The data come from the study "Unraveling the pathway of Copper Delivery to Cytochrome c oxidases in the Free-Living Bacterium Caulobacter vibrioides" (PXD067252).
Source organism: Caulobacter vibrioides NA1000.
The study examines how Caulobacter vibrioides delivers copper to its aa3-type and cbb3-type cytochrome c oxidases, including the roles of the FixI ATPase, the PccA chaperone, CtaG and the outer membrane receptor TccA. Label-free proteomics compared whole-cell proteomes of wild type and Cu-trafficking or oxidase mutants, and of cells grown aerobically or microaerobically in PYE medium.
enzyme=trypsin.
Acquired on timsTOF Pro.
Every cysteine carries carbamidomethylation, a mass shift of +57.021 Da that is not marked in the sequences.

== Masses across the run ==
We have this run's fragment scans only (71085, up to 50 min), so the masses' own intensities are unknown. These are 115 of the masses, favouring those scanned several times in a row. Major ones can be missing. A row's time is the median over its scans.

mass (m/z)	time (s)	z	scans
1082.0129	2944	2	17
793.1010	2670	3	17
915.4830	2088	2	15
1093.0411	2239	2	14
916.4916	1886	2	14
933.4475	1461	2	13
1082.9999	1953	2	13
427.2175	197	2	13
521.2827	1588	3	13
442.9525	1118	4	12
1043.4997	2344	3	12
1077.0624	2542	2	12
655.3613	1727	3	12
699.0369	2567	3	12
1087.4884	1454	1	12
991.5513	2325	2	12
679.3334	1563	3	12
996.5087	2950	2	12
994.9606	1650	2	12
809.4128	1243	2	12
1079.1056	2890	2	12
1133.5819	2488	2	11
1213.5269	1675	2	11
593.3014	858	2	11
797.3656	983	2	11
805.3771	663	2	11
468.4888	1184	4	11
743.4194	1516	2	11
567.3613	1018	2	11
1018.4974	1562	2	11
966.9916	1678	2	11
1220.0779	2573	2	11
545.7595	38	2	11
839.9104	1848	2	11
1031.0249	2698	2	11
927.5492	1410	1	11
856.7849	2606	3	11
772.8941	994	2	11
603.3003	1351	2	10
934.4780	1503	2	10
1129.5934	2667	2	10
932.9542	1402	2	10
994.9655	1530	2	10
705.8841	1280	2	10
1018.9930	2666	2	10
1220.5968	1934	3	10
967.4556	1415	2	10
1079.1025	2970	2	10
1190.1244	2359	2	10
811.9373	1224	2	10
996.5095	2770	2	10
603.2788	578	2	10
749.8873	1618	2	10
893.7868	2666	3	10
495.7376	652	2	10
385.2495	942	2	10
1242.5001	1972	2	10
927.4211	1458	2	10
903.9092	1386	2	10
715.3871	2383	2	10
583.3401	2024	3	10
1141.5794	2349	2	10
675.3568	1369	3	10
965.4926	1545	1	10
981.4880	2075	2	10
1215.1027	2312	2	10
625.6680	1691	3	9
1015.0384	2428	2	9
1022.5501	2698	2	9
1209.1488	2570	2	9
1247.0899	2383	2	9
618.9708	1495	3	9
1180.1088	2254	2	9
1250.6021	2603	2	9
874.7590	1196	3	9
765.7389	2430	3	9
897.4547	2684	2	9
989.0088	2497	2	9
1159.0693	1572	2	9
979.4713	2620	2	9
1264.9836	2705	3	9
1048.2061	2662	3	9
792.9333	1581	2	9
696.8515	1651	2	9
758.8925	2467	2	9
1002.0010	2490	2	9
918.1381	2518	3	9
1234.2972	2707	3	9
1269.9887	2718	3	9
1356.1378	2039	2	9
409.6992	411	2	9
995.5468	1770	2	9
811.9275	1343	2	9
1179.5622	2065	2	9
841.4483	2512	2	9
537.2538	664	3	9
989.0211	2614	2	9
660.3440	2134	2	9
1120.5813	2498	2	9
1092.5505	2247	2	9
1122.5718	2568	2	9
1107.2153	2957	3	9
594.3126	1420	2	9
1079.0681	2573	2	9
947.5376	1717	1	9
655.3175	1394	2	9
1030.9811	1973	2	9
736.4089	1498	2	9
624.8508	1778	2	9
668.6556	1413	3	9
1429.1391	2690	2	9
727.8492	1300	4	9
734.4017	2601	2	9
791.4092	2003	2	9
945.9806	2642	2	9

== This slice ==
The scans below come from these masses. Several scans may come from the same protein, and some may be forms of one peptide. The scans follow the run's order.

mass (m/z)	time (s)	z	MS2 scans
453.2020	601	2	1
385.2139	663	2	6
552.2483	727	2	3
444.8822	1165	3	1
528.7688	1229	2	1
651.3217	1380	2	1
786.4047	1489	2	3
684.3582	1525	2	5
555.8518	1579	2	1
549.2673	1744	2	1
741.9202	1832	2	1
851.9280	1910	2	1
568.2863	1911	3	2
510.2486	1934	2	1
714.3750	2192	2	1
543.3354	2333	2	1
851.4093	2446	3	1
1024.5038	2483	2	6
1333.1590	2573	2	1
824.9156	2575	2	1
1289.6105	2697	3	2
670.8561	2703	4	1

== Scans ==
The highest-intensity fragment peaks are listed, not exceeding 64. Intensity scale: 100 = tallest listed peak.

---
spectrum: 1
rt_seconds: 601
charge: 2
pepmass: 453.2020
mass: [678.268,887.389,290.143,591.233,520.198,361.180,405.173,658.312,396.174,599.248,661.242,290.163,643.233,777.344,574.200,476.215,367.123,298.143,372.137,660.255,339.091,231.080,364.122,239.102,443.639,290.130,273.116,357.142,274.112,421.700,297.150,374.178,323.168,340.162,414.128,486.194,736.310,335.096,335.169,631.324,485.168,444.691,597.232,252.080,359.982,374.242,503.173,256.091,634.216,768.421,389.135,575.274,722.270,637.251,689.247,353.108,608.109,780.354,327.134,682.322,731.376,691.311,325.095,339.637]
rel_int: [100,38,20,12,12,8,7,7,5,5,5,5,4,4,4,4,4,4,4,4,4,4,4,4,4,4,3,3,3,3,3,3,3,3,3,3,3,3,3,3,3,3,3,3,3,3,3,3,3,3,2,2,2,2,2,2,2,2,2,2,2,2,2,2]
Peptide call: QVSADDDR
Reliability: 0.99
From: Polyisoprenylphosphate hexose-1-phosphotransferase hfsE (hfsE, A0A0H3CAU6)
Peaks accounted for:
y2: 290.143
y3: 405.173
y4: 520.198
y5: 591.233
y6: 678.268
y6^2: 339.637
y7: 777.344
y2-17: 273.116
y4-17: 503.173
y5-17: 574.200
y6-18: 660.255
y6-17: 661.242
b3-18: 297.150
b3-17: 298.143
precursor-17^2: 444.691

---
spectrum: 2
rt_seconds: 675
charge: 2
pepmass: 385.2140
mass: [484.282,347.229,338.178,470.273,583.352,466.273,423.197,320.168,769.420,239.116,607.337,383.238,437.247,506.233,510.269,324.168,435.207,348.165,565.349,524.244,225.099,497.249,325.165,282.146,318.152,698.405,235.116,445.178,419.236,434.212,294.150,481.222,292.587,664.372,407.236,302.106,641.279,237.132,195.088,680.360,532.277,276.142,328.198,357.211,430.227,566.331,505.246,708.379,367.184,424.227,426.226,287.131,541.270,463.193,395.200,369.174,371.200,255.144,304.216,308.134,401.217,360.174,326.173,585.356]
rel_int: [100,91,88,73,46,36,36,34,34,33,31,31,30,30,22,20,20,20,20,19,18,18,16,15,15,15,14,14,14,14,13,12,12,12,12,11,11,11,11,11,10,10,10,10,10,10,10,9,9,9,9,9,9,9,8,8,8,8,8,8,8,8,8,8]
Peptide call: DAVHTVK
Reliability: 0.98
From: Histidine phosphotransferase ShpA (shpA, A0A0H3C8T5)
Peaks accounted for:
y3: 347.229
y4: 484.282
y5: 583.352
b4: 423.197
b5: 524.244
y4-18: 466.273
y5-18: 565.349
y5-17: 566.331
b5-18: 506.233
a4: 395.200
precursor: 769.420
internal VHT-18: 320.168
internal VHT: 338.178
internal VHTV: 437.247

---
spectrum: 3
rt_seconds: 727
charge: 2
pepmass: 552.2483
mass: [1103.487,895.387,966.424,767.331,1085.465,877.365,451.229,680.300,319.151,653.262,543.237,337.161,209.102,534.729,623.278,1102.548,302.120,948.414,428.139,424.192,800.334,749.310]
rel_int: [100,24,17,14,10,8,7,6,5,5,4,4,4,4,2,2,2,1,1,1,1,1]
Peptide call: HAQSGGDFER
Reliability: 0.99
From: Phosphohistidine phosphatase SixA (sixA, A0A0H3C5R5)
Peaks accounted for:
y3: 451.229
y5: 623.278
y6: 680.300
y7: 767.331
y8: 895.387
y9: 966.424
b2: 209.102
b3: 337.161
b4: 424.192
b7: 653.262
b8: 800.334
y9-18: 948.414
b3-18: 319.151
precursor-18^2: 543.237
precursor: 1103.487

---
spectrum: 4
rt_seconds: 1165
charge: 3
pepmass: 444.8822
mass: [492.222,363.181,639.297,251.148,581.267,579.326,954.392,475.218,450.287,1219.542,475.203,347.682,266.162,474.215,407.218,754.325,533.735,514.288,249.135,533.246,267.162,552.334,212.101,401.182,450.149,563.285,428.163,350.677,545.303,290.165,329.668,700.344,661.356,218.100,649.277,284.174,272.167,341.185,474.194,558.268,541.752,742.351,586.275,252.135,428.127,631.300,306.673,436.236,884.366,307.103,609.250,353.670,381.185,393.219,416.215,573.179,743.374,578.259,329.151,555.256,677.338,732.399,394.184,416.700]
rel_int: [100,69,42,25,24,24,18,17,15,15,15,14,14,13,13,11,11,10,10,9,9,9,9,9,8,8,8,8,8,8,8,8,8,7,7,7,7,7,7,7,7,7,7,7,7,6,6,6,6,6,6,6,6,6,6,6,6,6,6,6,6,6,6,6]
Peptide call: LHKAEDFEGMR
Reliability: 0.99
From: Methionine aminopeptidase (map, A0A0H3C9X3)
Peaks accounted for:
y3: 363.181
y4: 492.222
y5: 639.297
y6: 754.325
y8: 954.392
y9^2: 541.752
y10: 1219.542
b2: 251.148
b4: 450.287
b5: 579.326
b5^2: 290.165
b6^2: 347.682
y4-18: 474.215
y4-17: 475.203
y9-17^2: 533.246
b6-17: 677.338
internal HK: 266.162

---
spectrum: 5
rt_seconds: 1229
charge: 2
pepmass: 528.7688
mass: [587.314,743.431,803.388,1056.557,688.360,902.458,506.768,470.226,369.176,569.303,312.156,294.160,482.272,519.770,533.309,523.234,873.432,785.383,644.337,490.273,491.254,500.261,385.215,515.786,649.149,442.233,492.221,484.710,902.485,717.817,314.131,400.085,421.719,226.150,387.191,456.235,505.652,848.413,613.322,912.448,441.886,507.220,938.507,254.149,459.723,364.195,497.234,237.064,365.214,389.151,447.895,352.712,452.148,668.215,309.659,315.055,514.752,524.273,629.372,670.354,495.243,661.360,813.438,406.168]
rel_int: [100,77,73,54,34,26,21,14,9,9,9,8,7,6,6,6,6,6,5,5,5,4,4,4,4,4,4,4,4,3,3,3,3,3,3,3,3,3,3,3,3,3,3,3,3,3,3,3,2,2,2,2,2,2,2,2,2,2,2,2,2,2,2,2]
Peptide call: GPVDTPESVR
Reliability: 0.99
From: Polyisoprenylphosphate hexose-1-phosphotransferase hfsE (hfsE, A0A0H3CAU6)
Peaks accounted for:
y5: 587.314
y5^2: 294.160
y6: 688.360
y7: 803.388
y8: 902.458
y9^2: 500.261
b3: 254.149
b4: 369.176
b5: 470.226
y5-18: 569.303
y6-18: 670.354
y7-18: 785.383
y9-18^2: 491.254
a5: 442.233
internal PVD: 312.156

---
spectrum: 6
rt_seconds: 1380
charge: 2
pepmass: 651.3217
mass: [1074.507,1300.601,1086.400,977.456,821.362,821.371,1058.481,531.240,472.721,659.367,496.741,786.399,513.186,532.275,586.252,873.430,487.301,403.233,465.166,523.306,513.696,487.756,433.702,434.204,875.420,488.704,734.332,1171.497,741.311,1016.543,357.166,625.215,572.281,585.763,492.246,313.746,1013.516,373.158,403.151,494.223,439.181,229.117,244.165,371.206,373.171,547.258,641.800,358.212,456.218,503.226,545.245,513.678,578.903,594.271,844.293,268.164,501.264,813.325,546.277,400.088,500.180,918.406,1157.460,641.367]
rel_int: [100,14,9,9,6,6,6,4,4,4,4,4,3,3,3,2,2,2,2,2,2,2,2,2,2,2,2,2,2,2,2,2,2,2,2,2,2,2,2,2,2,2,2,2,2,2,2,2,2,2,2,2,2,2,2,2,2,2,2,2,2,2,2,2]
Peptide call: VQPGVSSDELDR
Reliability: 0.98
From: Methionine aminopeptidase (map, A0A0H3C9X3)
Peaks accounted for:
y3: 403.233
y4: 532.275
y6: 734.332
y7: 821.362
y9: 977.456
y10: 1074.507
internal LD: 229.117

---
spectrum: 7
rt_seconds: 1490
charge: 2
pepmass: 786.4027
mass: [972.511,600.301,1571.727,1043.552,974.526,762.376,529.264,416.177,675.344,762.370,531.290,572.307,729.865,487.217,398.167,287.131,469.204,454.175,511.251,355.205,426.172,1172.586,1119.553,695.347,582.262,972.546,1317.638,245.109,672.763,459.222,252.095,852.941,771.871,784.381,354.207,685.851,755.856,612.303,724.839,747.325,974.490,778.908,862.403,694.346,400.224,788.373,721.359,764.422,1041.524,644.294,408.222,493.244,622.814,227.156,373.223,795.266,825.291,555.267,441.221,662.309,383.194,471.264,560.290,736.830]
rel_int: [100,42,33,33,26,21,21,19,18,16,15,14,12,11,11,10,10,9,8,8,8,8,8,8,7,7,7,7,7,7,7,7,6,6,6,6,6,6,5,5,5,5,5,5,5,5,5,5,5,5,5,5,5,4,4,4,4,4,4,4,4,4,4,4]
Peptide call: IAAGSEAPLSGSPASTR
Reliability: 0.99
From: Polyisoprenylphosphate hexose-1-phosphotransferase hfsE (hfsE, A0A0H3CAU6)
Peaks accounted for:
y5: 531.290
y7: 675.344
y8: 762.376
y10: 972.511
y11: 1043.552
y12: 1172.586
y15^2: 694.346
y16^2: 729.865
b5: 400.224
b6: 529.264
b7: 600.301
b12: 1041.524
b6-18: 511.251
a7: 572.307

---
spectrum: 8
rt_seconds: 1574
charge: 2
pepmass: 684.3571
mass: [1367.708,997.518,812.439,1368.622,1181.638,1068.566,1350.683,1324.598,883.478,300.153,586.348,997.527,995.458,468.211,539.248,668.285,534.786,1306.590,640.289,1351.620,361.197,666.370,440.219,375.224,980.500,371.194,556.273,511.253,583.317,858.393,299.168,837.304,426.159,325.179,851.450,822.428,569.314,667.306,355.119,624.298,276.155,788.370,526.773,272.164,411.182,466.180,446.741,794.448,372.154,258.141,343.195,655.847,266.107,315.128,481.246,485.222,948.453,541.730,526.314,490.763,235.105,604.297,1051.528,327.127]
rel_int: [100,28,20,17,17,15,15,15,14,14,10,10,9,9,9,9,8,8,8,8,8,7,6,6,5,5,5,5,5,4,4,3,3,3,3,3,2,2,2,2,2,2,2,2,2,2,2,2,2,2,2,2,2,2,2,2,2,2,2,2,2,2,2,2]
Peptide call: GELANAEPPKWR
Reliability: 0.99
From: Phosphoribosylamine--glycine ligase (purD, Q9ABD2)
Peaks accounted for:
y2: 361.197
y4: 586.348
y6: 812.439
y7: 883.478
y8: 997.518
y9: 1068.566
y9^2: 534.786
y10: 1181.638
y11^2: 655.847
b3: 300.153
b4: 371.194
b6: 556.273
y4-17: 569.314
y5-17: 666.370
y8-17: 980.500
y9-17: 1051.528
b5-17: 468.211
b6-17: 539.248
b7-18: 667.306
b7-17: 668.285
a3: 272.164
precursor: 1367.708
internal NAE: 315.128

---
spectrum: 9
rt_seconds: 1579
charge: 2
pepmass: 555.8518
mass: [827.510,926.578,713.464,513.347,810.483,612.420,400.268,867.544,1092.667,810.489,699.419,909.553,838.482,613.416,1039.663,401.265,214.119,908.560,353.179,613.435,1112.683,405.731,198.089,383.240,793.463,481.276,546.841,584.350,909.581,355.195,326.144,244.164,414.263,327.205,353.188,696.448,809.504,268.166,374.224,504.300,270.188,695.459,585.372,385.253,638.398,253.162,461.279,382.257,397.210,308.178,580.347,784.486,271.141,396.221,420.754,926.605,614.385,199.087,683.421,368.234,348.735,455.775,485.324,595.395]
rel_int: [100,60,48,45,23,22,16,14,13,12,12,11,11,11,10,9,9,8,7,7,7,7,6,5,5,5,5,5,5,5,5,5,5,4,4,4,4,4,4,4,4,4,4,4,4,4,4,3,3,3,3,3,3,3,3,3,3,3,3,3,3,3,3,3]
Peptide call: ALVNTVIRPK
Reliability: 0.99
From: Lysophospholipase L2 (CCNA_01808, A0A0H3C897)
Peaks accounted for:
y2: 244.164
y3: 400.268
y4: 513.347
y5: 612.420
y6: 713.464
y7: 827.510
y7^2: 414.263
y8: 926.578
y9: 1039.663
b8: 867.544
y3-18: 382.257
y3-17: 383.240
y5-17: 595.395
y6-18: 695.459
y6-17: 696.448
y7-18: 809.504
y7-17: 810.483
y8-18: 908.560
y8-17: 909.553
b5-18: 481.276
b6-18: 580.347
precursor-18^2: 546.841
internal VN: 214.119
internal LVN: 327.205

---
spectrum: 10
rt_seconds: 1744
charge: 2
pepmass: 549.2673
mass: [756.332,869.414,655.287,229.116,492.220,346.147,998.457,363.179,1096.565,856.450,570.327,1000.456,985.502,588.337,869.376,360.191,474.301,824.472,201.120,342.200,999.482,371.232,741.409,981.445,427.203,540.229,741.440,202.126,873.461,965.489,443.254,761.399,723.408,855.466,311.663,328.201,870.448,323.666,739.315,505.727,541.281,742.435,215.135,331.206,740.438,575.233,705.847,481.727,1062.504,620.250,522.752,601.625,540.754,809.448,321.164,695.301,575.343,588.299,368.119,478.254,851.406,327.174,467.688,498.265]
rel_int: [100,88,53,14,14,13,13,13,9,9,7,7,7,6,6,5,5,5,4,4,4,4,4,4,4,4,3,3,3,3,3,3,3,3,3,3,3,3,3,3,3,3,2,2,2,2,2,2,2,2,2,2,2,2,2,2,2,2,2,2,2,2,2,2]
Peptide call: VEITYEGMR
Reliability: 0.99
From: Methionine aminopeptidase (map, A0A0H3C9X3)
Peaks accounted for:
y3: 363.179
y4: 492.220
y5: 655.287
y6: 756.332
y7: 869.414
y8: 998.457
b2: 229.116
b3: 342.200
b4: 443.254
y6-17: 739.315
y7-18: 851.406
y8-17: 981.445
b5-18: 588.299
a2: 201.120
precursor-17^2: 540.754

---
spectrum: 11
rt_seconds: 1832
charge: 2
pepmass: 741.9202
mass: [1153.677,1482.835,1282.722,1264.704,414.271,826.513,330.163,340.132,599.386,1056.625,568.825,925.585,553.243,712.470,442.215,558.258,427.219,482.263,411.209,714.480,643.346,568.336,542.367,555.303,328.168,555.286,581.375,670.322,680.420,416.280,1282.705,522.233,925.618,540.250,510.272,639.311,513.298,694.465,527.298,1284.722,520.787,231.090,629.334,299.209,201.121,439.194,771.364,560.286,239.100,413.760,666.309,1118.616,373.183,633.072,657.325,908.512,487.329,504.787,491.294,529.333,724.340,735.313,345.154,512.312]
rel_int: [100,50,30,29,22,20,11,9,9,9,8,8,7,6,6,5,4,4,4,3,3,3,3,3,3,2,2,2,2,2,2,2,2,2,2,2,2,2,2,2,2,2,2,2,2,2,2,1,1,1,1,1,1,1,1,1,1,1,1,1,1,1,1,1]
Peptide call: TVEPMVNLGKPAVK
Reliability: 0.99
From: Methionine aminopeptidase (map, A0A0H3C9X3)
Peaks accounted for:
y4: 414.271
y5: 542.367
y6: 599.386
y7: 712.470
y8: 826.513
y8^2: 413.760
y9: 925.585
y10: 1056.625
y11: 1153.677
y12: 1282.722
b2: 201.121
b3: 330.163
b4: 427.219
b5: 558.258
b6: 657.325
b7: 771.364
y3-18: 299.209
y11-17^2: 568.825
y12-18: 1264.704
b5-18: 540.250
b6-18: 639.311
a6: 629.334
precursor: 1482.835
internal PMV: 328.168

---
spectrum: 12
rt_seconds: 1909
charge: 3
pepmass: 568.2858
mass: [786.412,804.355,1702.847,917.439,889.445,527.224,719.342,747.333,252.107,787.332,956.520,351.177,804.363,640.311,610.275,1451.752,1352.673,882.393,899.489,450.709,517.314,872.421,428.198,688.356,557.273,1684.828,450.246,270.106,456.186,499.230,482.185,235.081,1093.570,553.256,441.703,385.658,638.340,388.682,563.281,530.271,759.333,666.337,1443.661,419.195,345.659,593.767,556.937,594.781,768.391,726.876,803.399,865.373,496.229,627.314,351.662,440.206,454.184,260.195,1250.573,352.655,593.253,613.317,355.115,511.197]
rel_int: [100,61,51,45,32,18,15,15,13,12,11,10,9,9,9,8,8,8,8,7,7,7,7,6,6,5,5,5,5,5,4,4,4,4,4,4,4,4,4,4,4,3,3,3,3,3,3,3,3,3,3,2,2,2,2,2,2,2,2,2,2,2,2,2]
Peptide call: NHVVCHGIPGDWALK
Reliability: 0.99
From: Methionine aminopeptidase (map, A0A0H3C9X3)
Peaks accounted for:
y2: 260.195
y4: 517.314
y7: 786.412
y8: 899.489
y9: 956.520
y10: 1093.570
y11^2: 627.314
y12: 1352.673
y13: 1451.752
y14^3: 530.271
b2: 252.107
b3: 351.177
b4: 450.246
b5: 610.275
b6: 747.333
b7: 804.355
b8: 917.439
b11^2: 593.767
b13: 1443.661
y7-18: 768.391
b2-17: 235.081
b5-17: 593.253
b7-17: 787.332
b8-17^2: 450.709
b9-17^2: 499.230
a6: 719.342
a8: 889.445
precursor: 1702.847
internal PGD: 270.106
internal CHG: 355.115
internal VCHG: 454.184
internal PGDW: 456.186
internal HVVC: 496.229
internal PGDWA: 527.224
internal PGDWAL: 640.311

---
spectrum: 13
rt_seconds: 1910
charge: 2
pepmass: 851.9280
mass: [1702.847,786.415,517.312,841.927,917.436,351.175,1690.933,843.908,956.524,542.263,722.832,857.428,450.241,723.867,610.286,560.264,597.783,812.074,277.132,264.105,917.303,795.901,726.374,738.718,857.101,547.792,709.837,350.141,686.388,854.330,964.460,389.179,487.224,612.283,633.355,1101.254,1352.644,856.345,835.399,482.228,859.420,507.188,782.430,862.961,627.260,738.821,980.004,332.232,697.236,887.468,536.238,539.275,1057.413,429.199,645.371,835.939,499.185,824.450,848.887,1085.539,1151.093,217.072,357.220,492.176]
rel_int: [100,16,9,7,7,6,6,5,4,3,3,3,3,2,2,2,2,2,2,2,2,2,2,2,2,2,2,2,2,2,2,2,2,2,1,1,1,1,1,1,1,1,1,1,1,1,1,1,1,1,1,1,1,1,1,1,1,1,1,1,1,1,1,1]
Same neutral mass as scan 12, at another charge and at about the same time. Shared peaks include that scan's b3, b4, b5, b8, y4, y7 and y9.
Peptide call: NHVVCHGIPGDWALK
Reliability: 0.99
From: Methionine aminopeptidase (map, A0A0H3C9X3)
Peaks accounted for:
y4: 517.312
y7: 786.415
y9: 956.524
y13^2: 726.374
b3: 351.175
b4: 450.241
b5: 610.286
b8: 917.436
precursor: 1702.847

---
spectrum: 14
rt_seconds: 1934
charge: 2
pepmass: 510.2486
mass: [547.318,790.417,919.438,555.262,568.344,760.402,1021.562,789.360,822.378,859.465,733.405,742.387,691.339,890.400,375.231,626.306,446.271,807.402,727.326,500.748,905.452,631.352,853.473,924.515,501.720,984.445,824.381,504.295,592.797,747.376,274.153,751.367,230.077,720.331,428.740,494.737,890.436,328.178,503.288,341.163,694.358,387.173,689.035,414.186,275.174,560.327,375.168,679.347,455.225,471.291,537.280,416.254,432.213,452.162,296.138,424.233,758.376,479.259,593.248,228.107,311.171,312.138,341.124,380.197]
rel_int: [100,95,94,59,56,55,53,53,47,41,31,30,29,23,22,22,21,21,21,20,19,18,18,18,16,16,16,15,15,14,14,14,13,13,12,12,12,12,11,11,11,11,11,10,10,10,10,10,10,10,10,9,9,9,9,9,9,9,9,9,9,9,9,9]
Peptide call: NDGWTAVTR
Reliability: 0.99
From: Methionine aminopeptidase (map, A0A0H3C9X3)
Peaks accounted for:
y3: 375.231
y4: 446.271
y5: 547.318
y6: 733.405
y7: 790.417
y8: 905.452
b2: 230.077

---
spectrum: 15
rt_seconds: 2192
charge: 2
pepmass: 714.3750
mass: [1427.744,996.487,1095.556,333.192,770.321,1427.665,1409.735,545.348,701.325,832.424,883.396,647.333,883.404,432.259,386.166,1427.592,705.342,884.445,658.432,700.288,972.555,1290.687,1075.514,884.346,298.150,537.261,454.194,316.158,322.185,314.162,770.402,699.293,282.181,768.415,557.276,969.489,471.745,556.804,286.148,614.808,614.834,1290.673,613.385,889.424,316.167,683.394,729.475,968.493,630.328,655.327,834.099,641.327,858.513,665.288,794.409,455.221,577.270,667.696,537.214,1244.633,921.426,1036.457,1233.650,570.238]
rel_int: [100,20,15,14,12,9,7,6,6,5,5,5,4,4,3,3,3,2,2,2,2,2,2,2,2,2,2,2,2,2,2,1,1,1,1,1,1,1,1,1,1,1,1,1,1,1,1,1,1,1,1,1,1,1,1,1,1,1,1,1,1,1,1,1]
Peptide call: HGFNNEAILVWK
Reliability: 0.99
From: Polyisoprenylphosphate hexose-1-phosphotransferase hfsE (hfsE, A0A0H3CAU6)
Peaks accounted for:
y2: 333.192
y3: 432.259
y4: 545.348
y5: 658.432
y6: 729.475
y7: 858.513
y8: 972.555
y10: 1233.650
y11: 1290.687
b5: 570.238
b6: 699.293
b7: 770.321
b8: 883.404
b9: 996.487
b10: 1095.556
b11^2: 641.327
y2-17: 316.167
a3: 314.162
a9: 968.493
precursor: 1427.744
a9 13C: 969.489

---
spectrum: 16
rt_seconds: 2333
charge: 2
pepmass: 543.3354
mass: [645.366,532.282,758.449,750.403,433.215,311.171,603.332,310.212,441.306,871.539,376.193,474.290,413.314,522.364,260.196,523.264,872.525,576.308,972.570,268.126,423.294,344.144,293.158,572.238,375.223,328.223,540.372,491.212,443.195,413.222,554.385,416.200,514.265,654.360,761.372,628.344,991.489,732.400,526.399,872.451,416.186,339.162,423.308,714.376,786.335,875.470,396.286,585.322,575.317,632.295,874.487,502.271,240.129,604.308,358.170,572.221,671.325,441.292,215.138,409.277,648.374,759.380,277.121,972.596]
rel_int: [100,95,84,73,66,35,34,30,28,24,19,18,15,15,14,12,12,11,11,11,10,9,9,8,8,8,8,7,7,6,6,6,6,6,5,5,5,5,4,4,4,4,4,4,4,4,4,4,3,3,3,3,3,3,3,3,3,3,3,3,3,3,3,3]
Peptide call: LTILLVGSGGR
Reliability: 0.99
From: Phosphoribosylamine--glycine ligase (purD, Q9ABD2)
Peaks accounted for:
y4: 376.193
y5: 433.215
y6: 532.282
y7: 645.366
y8: 758.449
y9: 871.539
b2: 215.138
b3: 328.223
b4: 441.306
b5: 554.385
y5-17: 416.186
y7-17: 628.344
b3-18: 310.212
b4-18: 423.294
a4: 413.314

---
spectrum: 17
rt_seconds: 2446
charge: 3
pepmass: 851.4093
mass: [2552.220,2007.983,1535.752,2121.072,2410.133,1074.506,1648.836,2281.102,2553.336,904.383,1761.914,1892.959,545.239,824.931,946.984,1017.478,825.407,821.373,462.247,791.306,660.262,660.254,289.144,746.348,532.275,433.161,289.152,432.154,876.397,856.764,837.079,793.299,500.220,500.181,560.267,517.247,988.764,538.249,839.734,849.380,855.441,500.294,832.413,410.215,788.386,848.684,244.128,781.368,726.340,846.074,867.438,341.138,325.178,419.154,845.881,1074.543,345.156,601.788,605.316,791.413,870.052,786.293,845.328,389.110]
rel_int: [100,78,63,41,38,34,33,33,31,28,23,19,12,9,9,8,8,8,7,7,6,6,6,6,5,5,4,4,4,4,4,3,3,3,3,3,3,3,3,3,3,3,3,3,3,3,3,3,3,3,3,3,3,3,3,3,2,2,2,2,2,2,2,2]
Relative to scan 6, the neutral mass is about 1250.58 Da heavier. Shared peaks include that scan's y4, y7 and y10.
Peptide call: AAECLDMLIPHVQPGVSSDELDR
Reliability: 0.99
From: Methionine aminopeptidase (map, A0A0H3C9X3)
Peaks accounted for:
y4: 532.275
y7: 821.373
y10: 1074.506
y11^2: 601.788
y14: 1535.752
y15: 1648.836
y15^2: 824.931
y16: 1761.914
y17: 1892.959
y17^2: 946.984
y18: 2007.983
y19: 2121.072
y20: 2281.102
y21: 2410.133
b4: 432.154
b5: 545.239
b6: 660.262
b7: 791.306
b8: 904.383
b9: 1017.478
b14^2: 788.386
a3: 244.128
a5: 517.247
a8: 876.397
precursor: 2552.220
internal PHVQ: 462.247

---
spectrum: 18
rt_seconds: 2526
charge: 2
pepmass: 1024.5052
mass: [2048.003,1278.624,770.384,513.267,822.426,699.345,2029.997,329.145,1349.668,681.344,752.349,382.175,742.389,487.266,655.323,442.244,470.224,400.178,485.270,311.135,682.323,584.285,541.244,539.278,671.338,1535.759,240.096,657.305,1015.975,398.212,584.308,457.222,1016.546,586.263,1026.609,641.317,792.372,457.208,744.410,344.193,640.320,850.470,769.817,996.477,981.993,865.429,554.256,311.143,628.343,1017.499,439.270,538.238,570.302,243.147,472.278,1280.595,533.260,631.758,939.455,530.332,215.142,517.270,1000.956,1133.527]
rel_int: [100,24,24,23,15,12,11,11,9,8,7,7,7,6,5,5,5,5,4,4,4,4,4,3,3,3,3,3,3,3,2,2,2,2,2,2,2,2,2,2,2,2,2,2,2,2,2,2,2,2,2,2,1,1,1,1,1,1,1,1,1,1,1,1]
Peptide call: EQAALWAPMLDPTHPGWK
Reliability: 0.90
From: Histidine phosphotransferase ShpA (shpA, A0A0H3C8T5)
Peaks accounted for:
y4: 487.266
y7: 822.426
y11: 1278.624
y12: 1349.668
y13: 1535.759
b3: 329.145
b4: 400.178
b5: 513.267
b6: 699.345
b7: 770.384
b2-18: 240.096
b3-18: 311.135
b4-18: 382.175
b6-17: 682.323
a5: 485.270
a7: 742.389
precursor: 2048.003
internal AALW: 442.244
internal PMLD: 457.208

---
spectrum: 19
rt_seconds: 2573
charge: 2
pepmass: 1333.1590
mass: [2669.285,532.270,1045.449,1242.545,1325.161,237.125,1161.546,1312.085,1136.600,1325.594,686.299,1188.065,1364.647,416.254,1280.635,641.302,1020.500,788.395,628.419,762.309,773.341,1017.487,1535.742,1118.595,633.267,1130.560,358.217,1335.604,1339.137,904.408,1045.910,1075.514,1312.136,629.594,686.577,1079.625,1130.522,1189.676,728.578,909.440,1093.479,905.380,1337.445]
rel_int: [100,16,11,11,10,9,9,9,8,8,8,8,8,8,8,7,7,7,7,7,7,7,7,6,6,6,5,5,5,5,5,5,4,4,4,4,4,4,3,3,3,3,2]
Against scan 17, this peptide measures about 113.10 Da heavier. Recurring here: scan 17's y4 and y14. Moved by the same mass: scan 17's b7 to 904.408 (b8 here), b8 to 1017.487 (b9 here), b9 to 1130.560 (b10 here).
Peptide call: LAAECLDMLIPHVQPGVSSDELDR
Reliability: 0.90
From: Methionine aminopeptidase (map, A0A0H3C9X3)
Peaks accounted for:
y4: 532.270
y14: 1535.742
b7: 773.341
b8: 904.408
b9: 1017.487
b10: 1130.560
b12: 1364.647

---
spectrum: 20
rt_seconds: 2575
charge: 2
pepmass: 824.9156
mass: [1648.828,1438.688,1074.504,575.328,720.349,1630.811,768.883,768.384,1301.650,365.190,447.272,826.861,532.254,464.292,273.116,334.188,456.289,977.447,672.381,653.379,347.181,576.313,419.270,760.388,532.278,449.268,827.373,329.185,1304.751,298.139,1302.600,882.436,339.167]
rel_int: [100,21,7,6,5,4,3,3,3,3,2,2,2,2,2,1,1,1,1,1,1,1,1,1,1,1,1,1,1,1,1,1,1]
Compared with scan 6, this peptide measures about 347.19 Da heavier. Recurring here: scan 6's y4, y9 and y10.
Peptide call: IPHVQPGVSSDELDR
Reliability: 0.99
From: Methionine aminopeptidase (map, A0A0H3C9X3)
Peaks accounted for:
y4: 532.278
y9: 977.447
y10: 1074.504
y12: 1301.650
y13: 1438.688
y14^2: 768.384
b4: 447.272
b5: 575.328
b6: 672.381
y2-17: 273.116
precursor: 1648.828
internal PHV: 334.188
internal HVQ: 365.190
y14^2 13C: 768.883

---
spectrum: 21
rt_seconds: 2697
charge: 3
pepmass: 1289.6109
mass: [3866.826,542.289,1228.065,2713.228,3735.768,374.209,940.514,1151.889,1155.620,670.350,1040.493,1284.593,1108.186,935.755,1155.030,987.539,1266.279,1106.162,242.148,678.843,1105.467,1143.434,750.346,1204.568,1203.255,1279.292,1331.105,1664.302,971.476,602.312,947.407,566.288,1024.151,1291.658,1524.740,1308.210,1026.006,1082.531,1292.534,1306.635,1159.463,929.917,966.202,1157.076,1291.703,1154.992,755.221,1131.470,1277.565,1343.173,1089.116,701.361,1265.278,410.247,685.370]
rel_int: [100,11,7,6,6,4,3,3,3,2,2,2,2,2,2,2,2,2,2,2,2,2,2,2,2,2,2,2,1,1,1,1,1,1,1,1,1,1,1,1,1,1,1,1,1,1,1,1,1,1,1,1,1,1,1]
Peptide call: DKSLSAQCEHSIGVTEDGYEVFTASPAGLFQPAIQGG
Reliability: 0.60
From: Methionine aminopeptidase (map, A0A0H3C9X3), if the peptide is right
Peaks accounted for:
y4: 374.209
y6: 542.289
y7: 670.350
y10: 987.539
y12: 1155.620
b6: 602.312
b23^2: 1277.565
precursor: 3866.826

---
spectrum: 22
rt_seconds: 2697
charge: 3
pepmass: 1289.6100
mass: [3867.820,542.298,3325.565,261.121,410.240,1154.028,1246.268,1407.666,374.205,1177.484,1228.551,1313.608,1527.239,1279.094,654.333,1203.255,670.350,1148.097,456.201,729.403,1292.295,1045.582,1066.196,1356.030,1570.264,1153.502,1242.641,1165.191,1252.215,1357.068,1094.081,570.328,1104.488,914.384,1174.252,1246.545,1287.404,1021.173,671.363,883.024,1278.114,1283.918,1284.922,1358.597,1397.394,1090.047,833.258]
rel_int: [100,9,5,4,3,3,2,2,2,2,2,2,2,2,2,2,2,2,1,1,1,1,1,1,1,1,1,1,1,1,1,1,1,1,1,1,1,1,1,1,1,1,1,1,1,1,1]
Peptide call: DKSLSAQCEHSIGVTEDGYEVFTASPAGLFQPAIQGG
Reliability: 0.60
From: Methionine aminopeptidase (map, A0A0H3C9X3), if the peptide is right
Peaks accounted for:
y3: 261.121
y4: 374.205
y6: 542.298
y7: 670.350
y13: 1242.641
b21^2: 1153.502
b31: 3325.565
precursor-17^3: 1283.918

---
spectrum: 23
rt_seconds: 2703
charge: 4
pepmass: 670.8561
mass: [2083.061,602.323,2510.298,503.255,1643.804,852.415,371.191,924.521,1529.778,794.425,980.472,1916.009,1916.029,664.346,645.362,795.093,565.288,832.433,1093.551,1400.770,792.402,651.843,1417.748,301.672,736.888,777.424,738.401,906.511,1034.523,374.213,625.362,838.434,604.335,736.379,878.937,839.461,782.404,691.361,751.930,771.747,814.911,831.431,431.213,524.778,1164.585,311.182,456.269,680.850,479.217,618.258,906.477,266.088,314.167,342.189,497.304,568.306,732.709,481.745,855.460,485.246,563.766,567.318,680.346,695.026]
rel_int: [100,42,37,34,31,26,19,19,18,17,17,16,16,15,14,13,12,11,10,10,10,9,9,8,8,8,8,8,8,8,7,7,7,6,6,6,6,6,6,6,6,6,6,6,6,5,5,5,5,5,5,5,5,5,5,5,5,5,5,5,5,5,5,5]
Peptide call: GLEAVKPGATLGDIGHAIQSYVEAQR
Reliability: 0.99
From: Methionine aminopeptidase (map, A0A0H3C9X3)
Peaks accounted for:
y3: 374.213
y4: 503.255
y5: 602.323
y5^2: 301.672
y7: 852.415
y8: 980.472
y9: 1093.551
y10: 1164.585
y13^2: 736.379
y15: 1643.804
y16^2: 878.937
y20: 2083.061
y20^3: 695.026
y24: 2510.298
b4: 371.191
b10: 924.521
b17^2: 794.425
b20: 1916.029
y4-18: 485.246
y8-18^2: 481.745
b10-18: 906.511
b19-17^2: 906.477
internal LEA: 314.167
y13^2 13C: 736.888

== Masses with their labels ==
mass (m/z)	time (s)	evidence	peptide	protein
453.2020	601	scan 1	QVSADDDR	hfsE
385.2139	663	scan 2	DAVHTVK	shpA
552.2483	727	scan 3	HAQSGGDFER	sixA
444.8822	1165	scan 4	LHKAEDFEGMR	map
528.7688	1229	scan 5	GPVDTPESVR	hfsE
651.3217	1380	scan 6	VQPGVSSDELDR	map
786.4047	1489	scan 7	IAAGSEAPLSGSPASTR	hfsE
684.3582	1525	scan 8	GELANAEPPKWR	purD
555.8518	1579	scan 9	ALVNTVIRPK	Lysophospholipase L2 (A0A0H3C897)
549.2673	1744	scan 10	VEITYEGMR	map
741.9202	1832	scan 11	TVEPMVNLGKPAVK	map
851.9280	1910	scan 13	NHVVCHGIPGDWALK	map
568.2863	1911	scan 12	NHVVCHGIPGDWALK	map
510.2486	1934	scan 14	NDGWTAVTR	map
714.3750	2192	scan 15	HGFNNEAILVWK	hfsE
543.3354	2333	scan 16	LTILLVGSGGR	purD
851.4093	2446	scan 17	AAECLDMLIPHVQPGVSSDELDR	map
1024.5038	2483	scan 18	EQAALWAPMLDPTHPGWK	shpA
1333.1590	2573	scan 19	LAAECLDMLIPHVQPGVSSDELDR	map
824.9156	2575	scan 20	IPHVQPGVSSDELDR	map
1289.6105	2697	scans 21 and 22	DKSLSAQCEHSIGVTEDGYEVFTASPAGLFQPAIQGG (uncertain)	map, if the peptide is right
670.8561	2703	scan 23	GLEAVKPGATLGDIGHAIQSYVEAQR	map

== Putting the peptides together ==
- Scans 1, 5, 7 and 15: 4 peptides of Polyisoprenylphosphate hexose-1-phosphotransferase hfsE (hfsE, A0A0H3CAU6). These scans cover residues 285-301, 347-358, 374-381 and 455-464 of its 501 residues.
- Scans 2 and 18: 2 peptides of Histidine phosphotransferase ShpA (shpA, A0A0H3C8T5). These scans cover residues 35-59 of its 112 residues.
- Scans 4, 6, 10, 11, 12, 13, 14, 17, 19, 20 and 23: 10 peptides of Methionine aminopeptidase (map, A0A0H3C9X3). These scans cover residues 20-30, 35-58, 88-102, 139-147, 149-174, 215-228 and 231-239 of its 276 residues. Scans 21 and 22 may belong here too.
- Scans 8 and 16: 2 peptides of Phosphoribosylamine--glycine ligase (purD, Q9ABD2). These scans cover residues 4-14 and 316-327 of its 427 residues.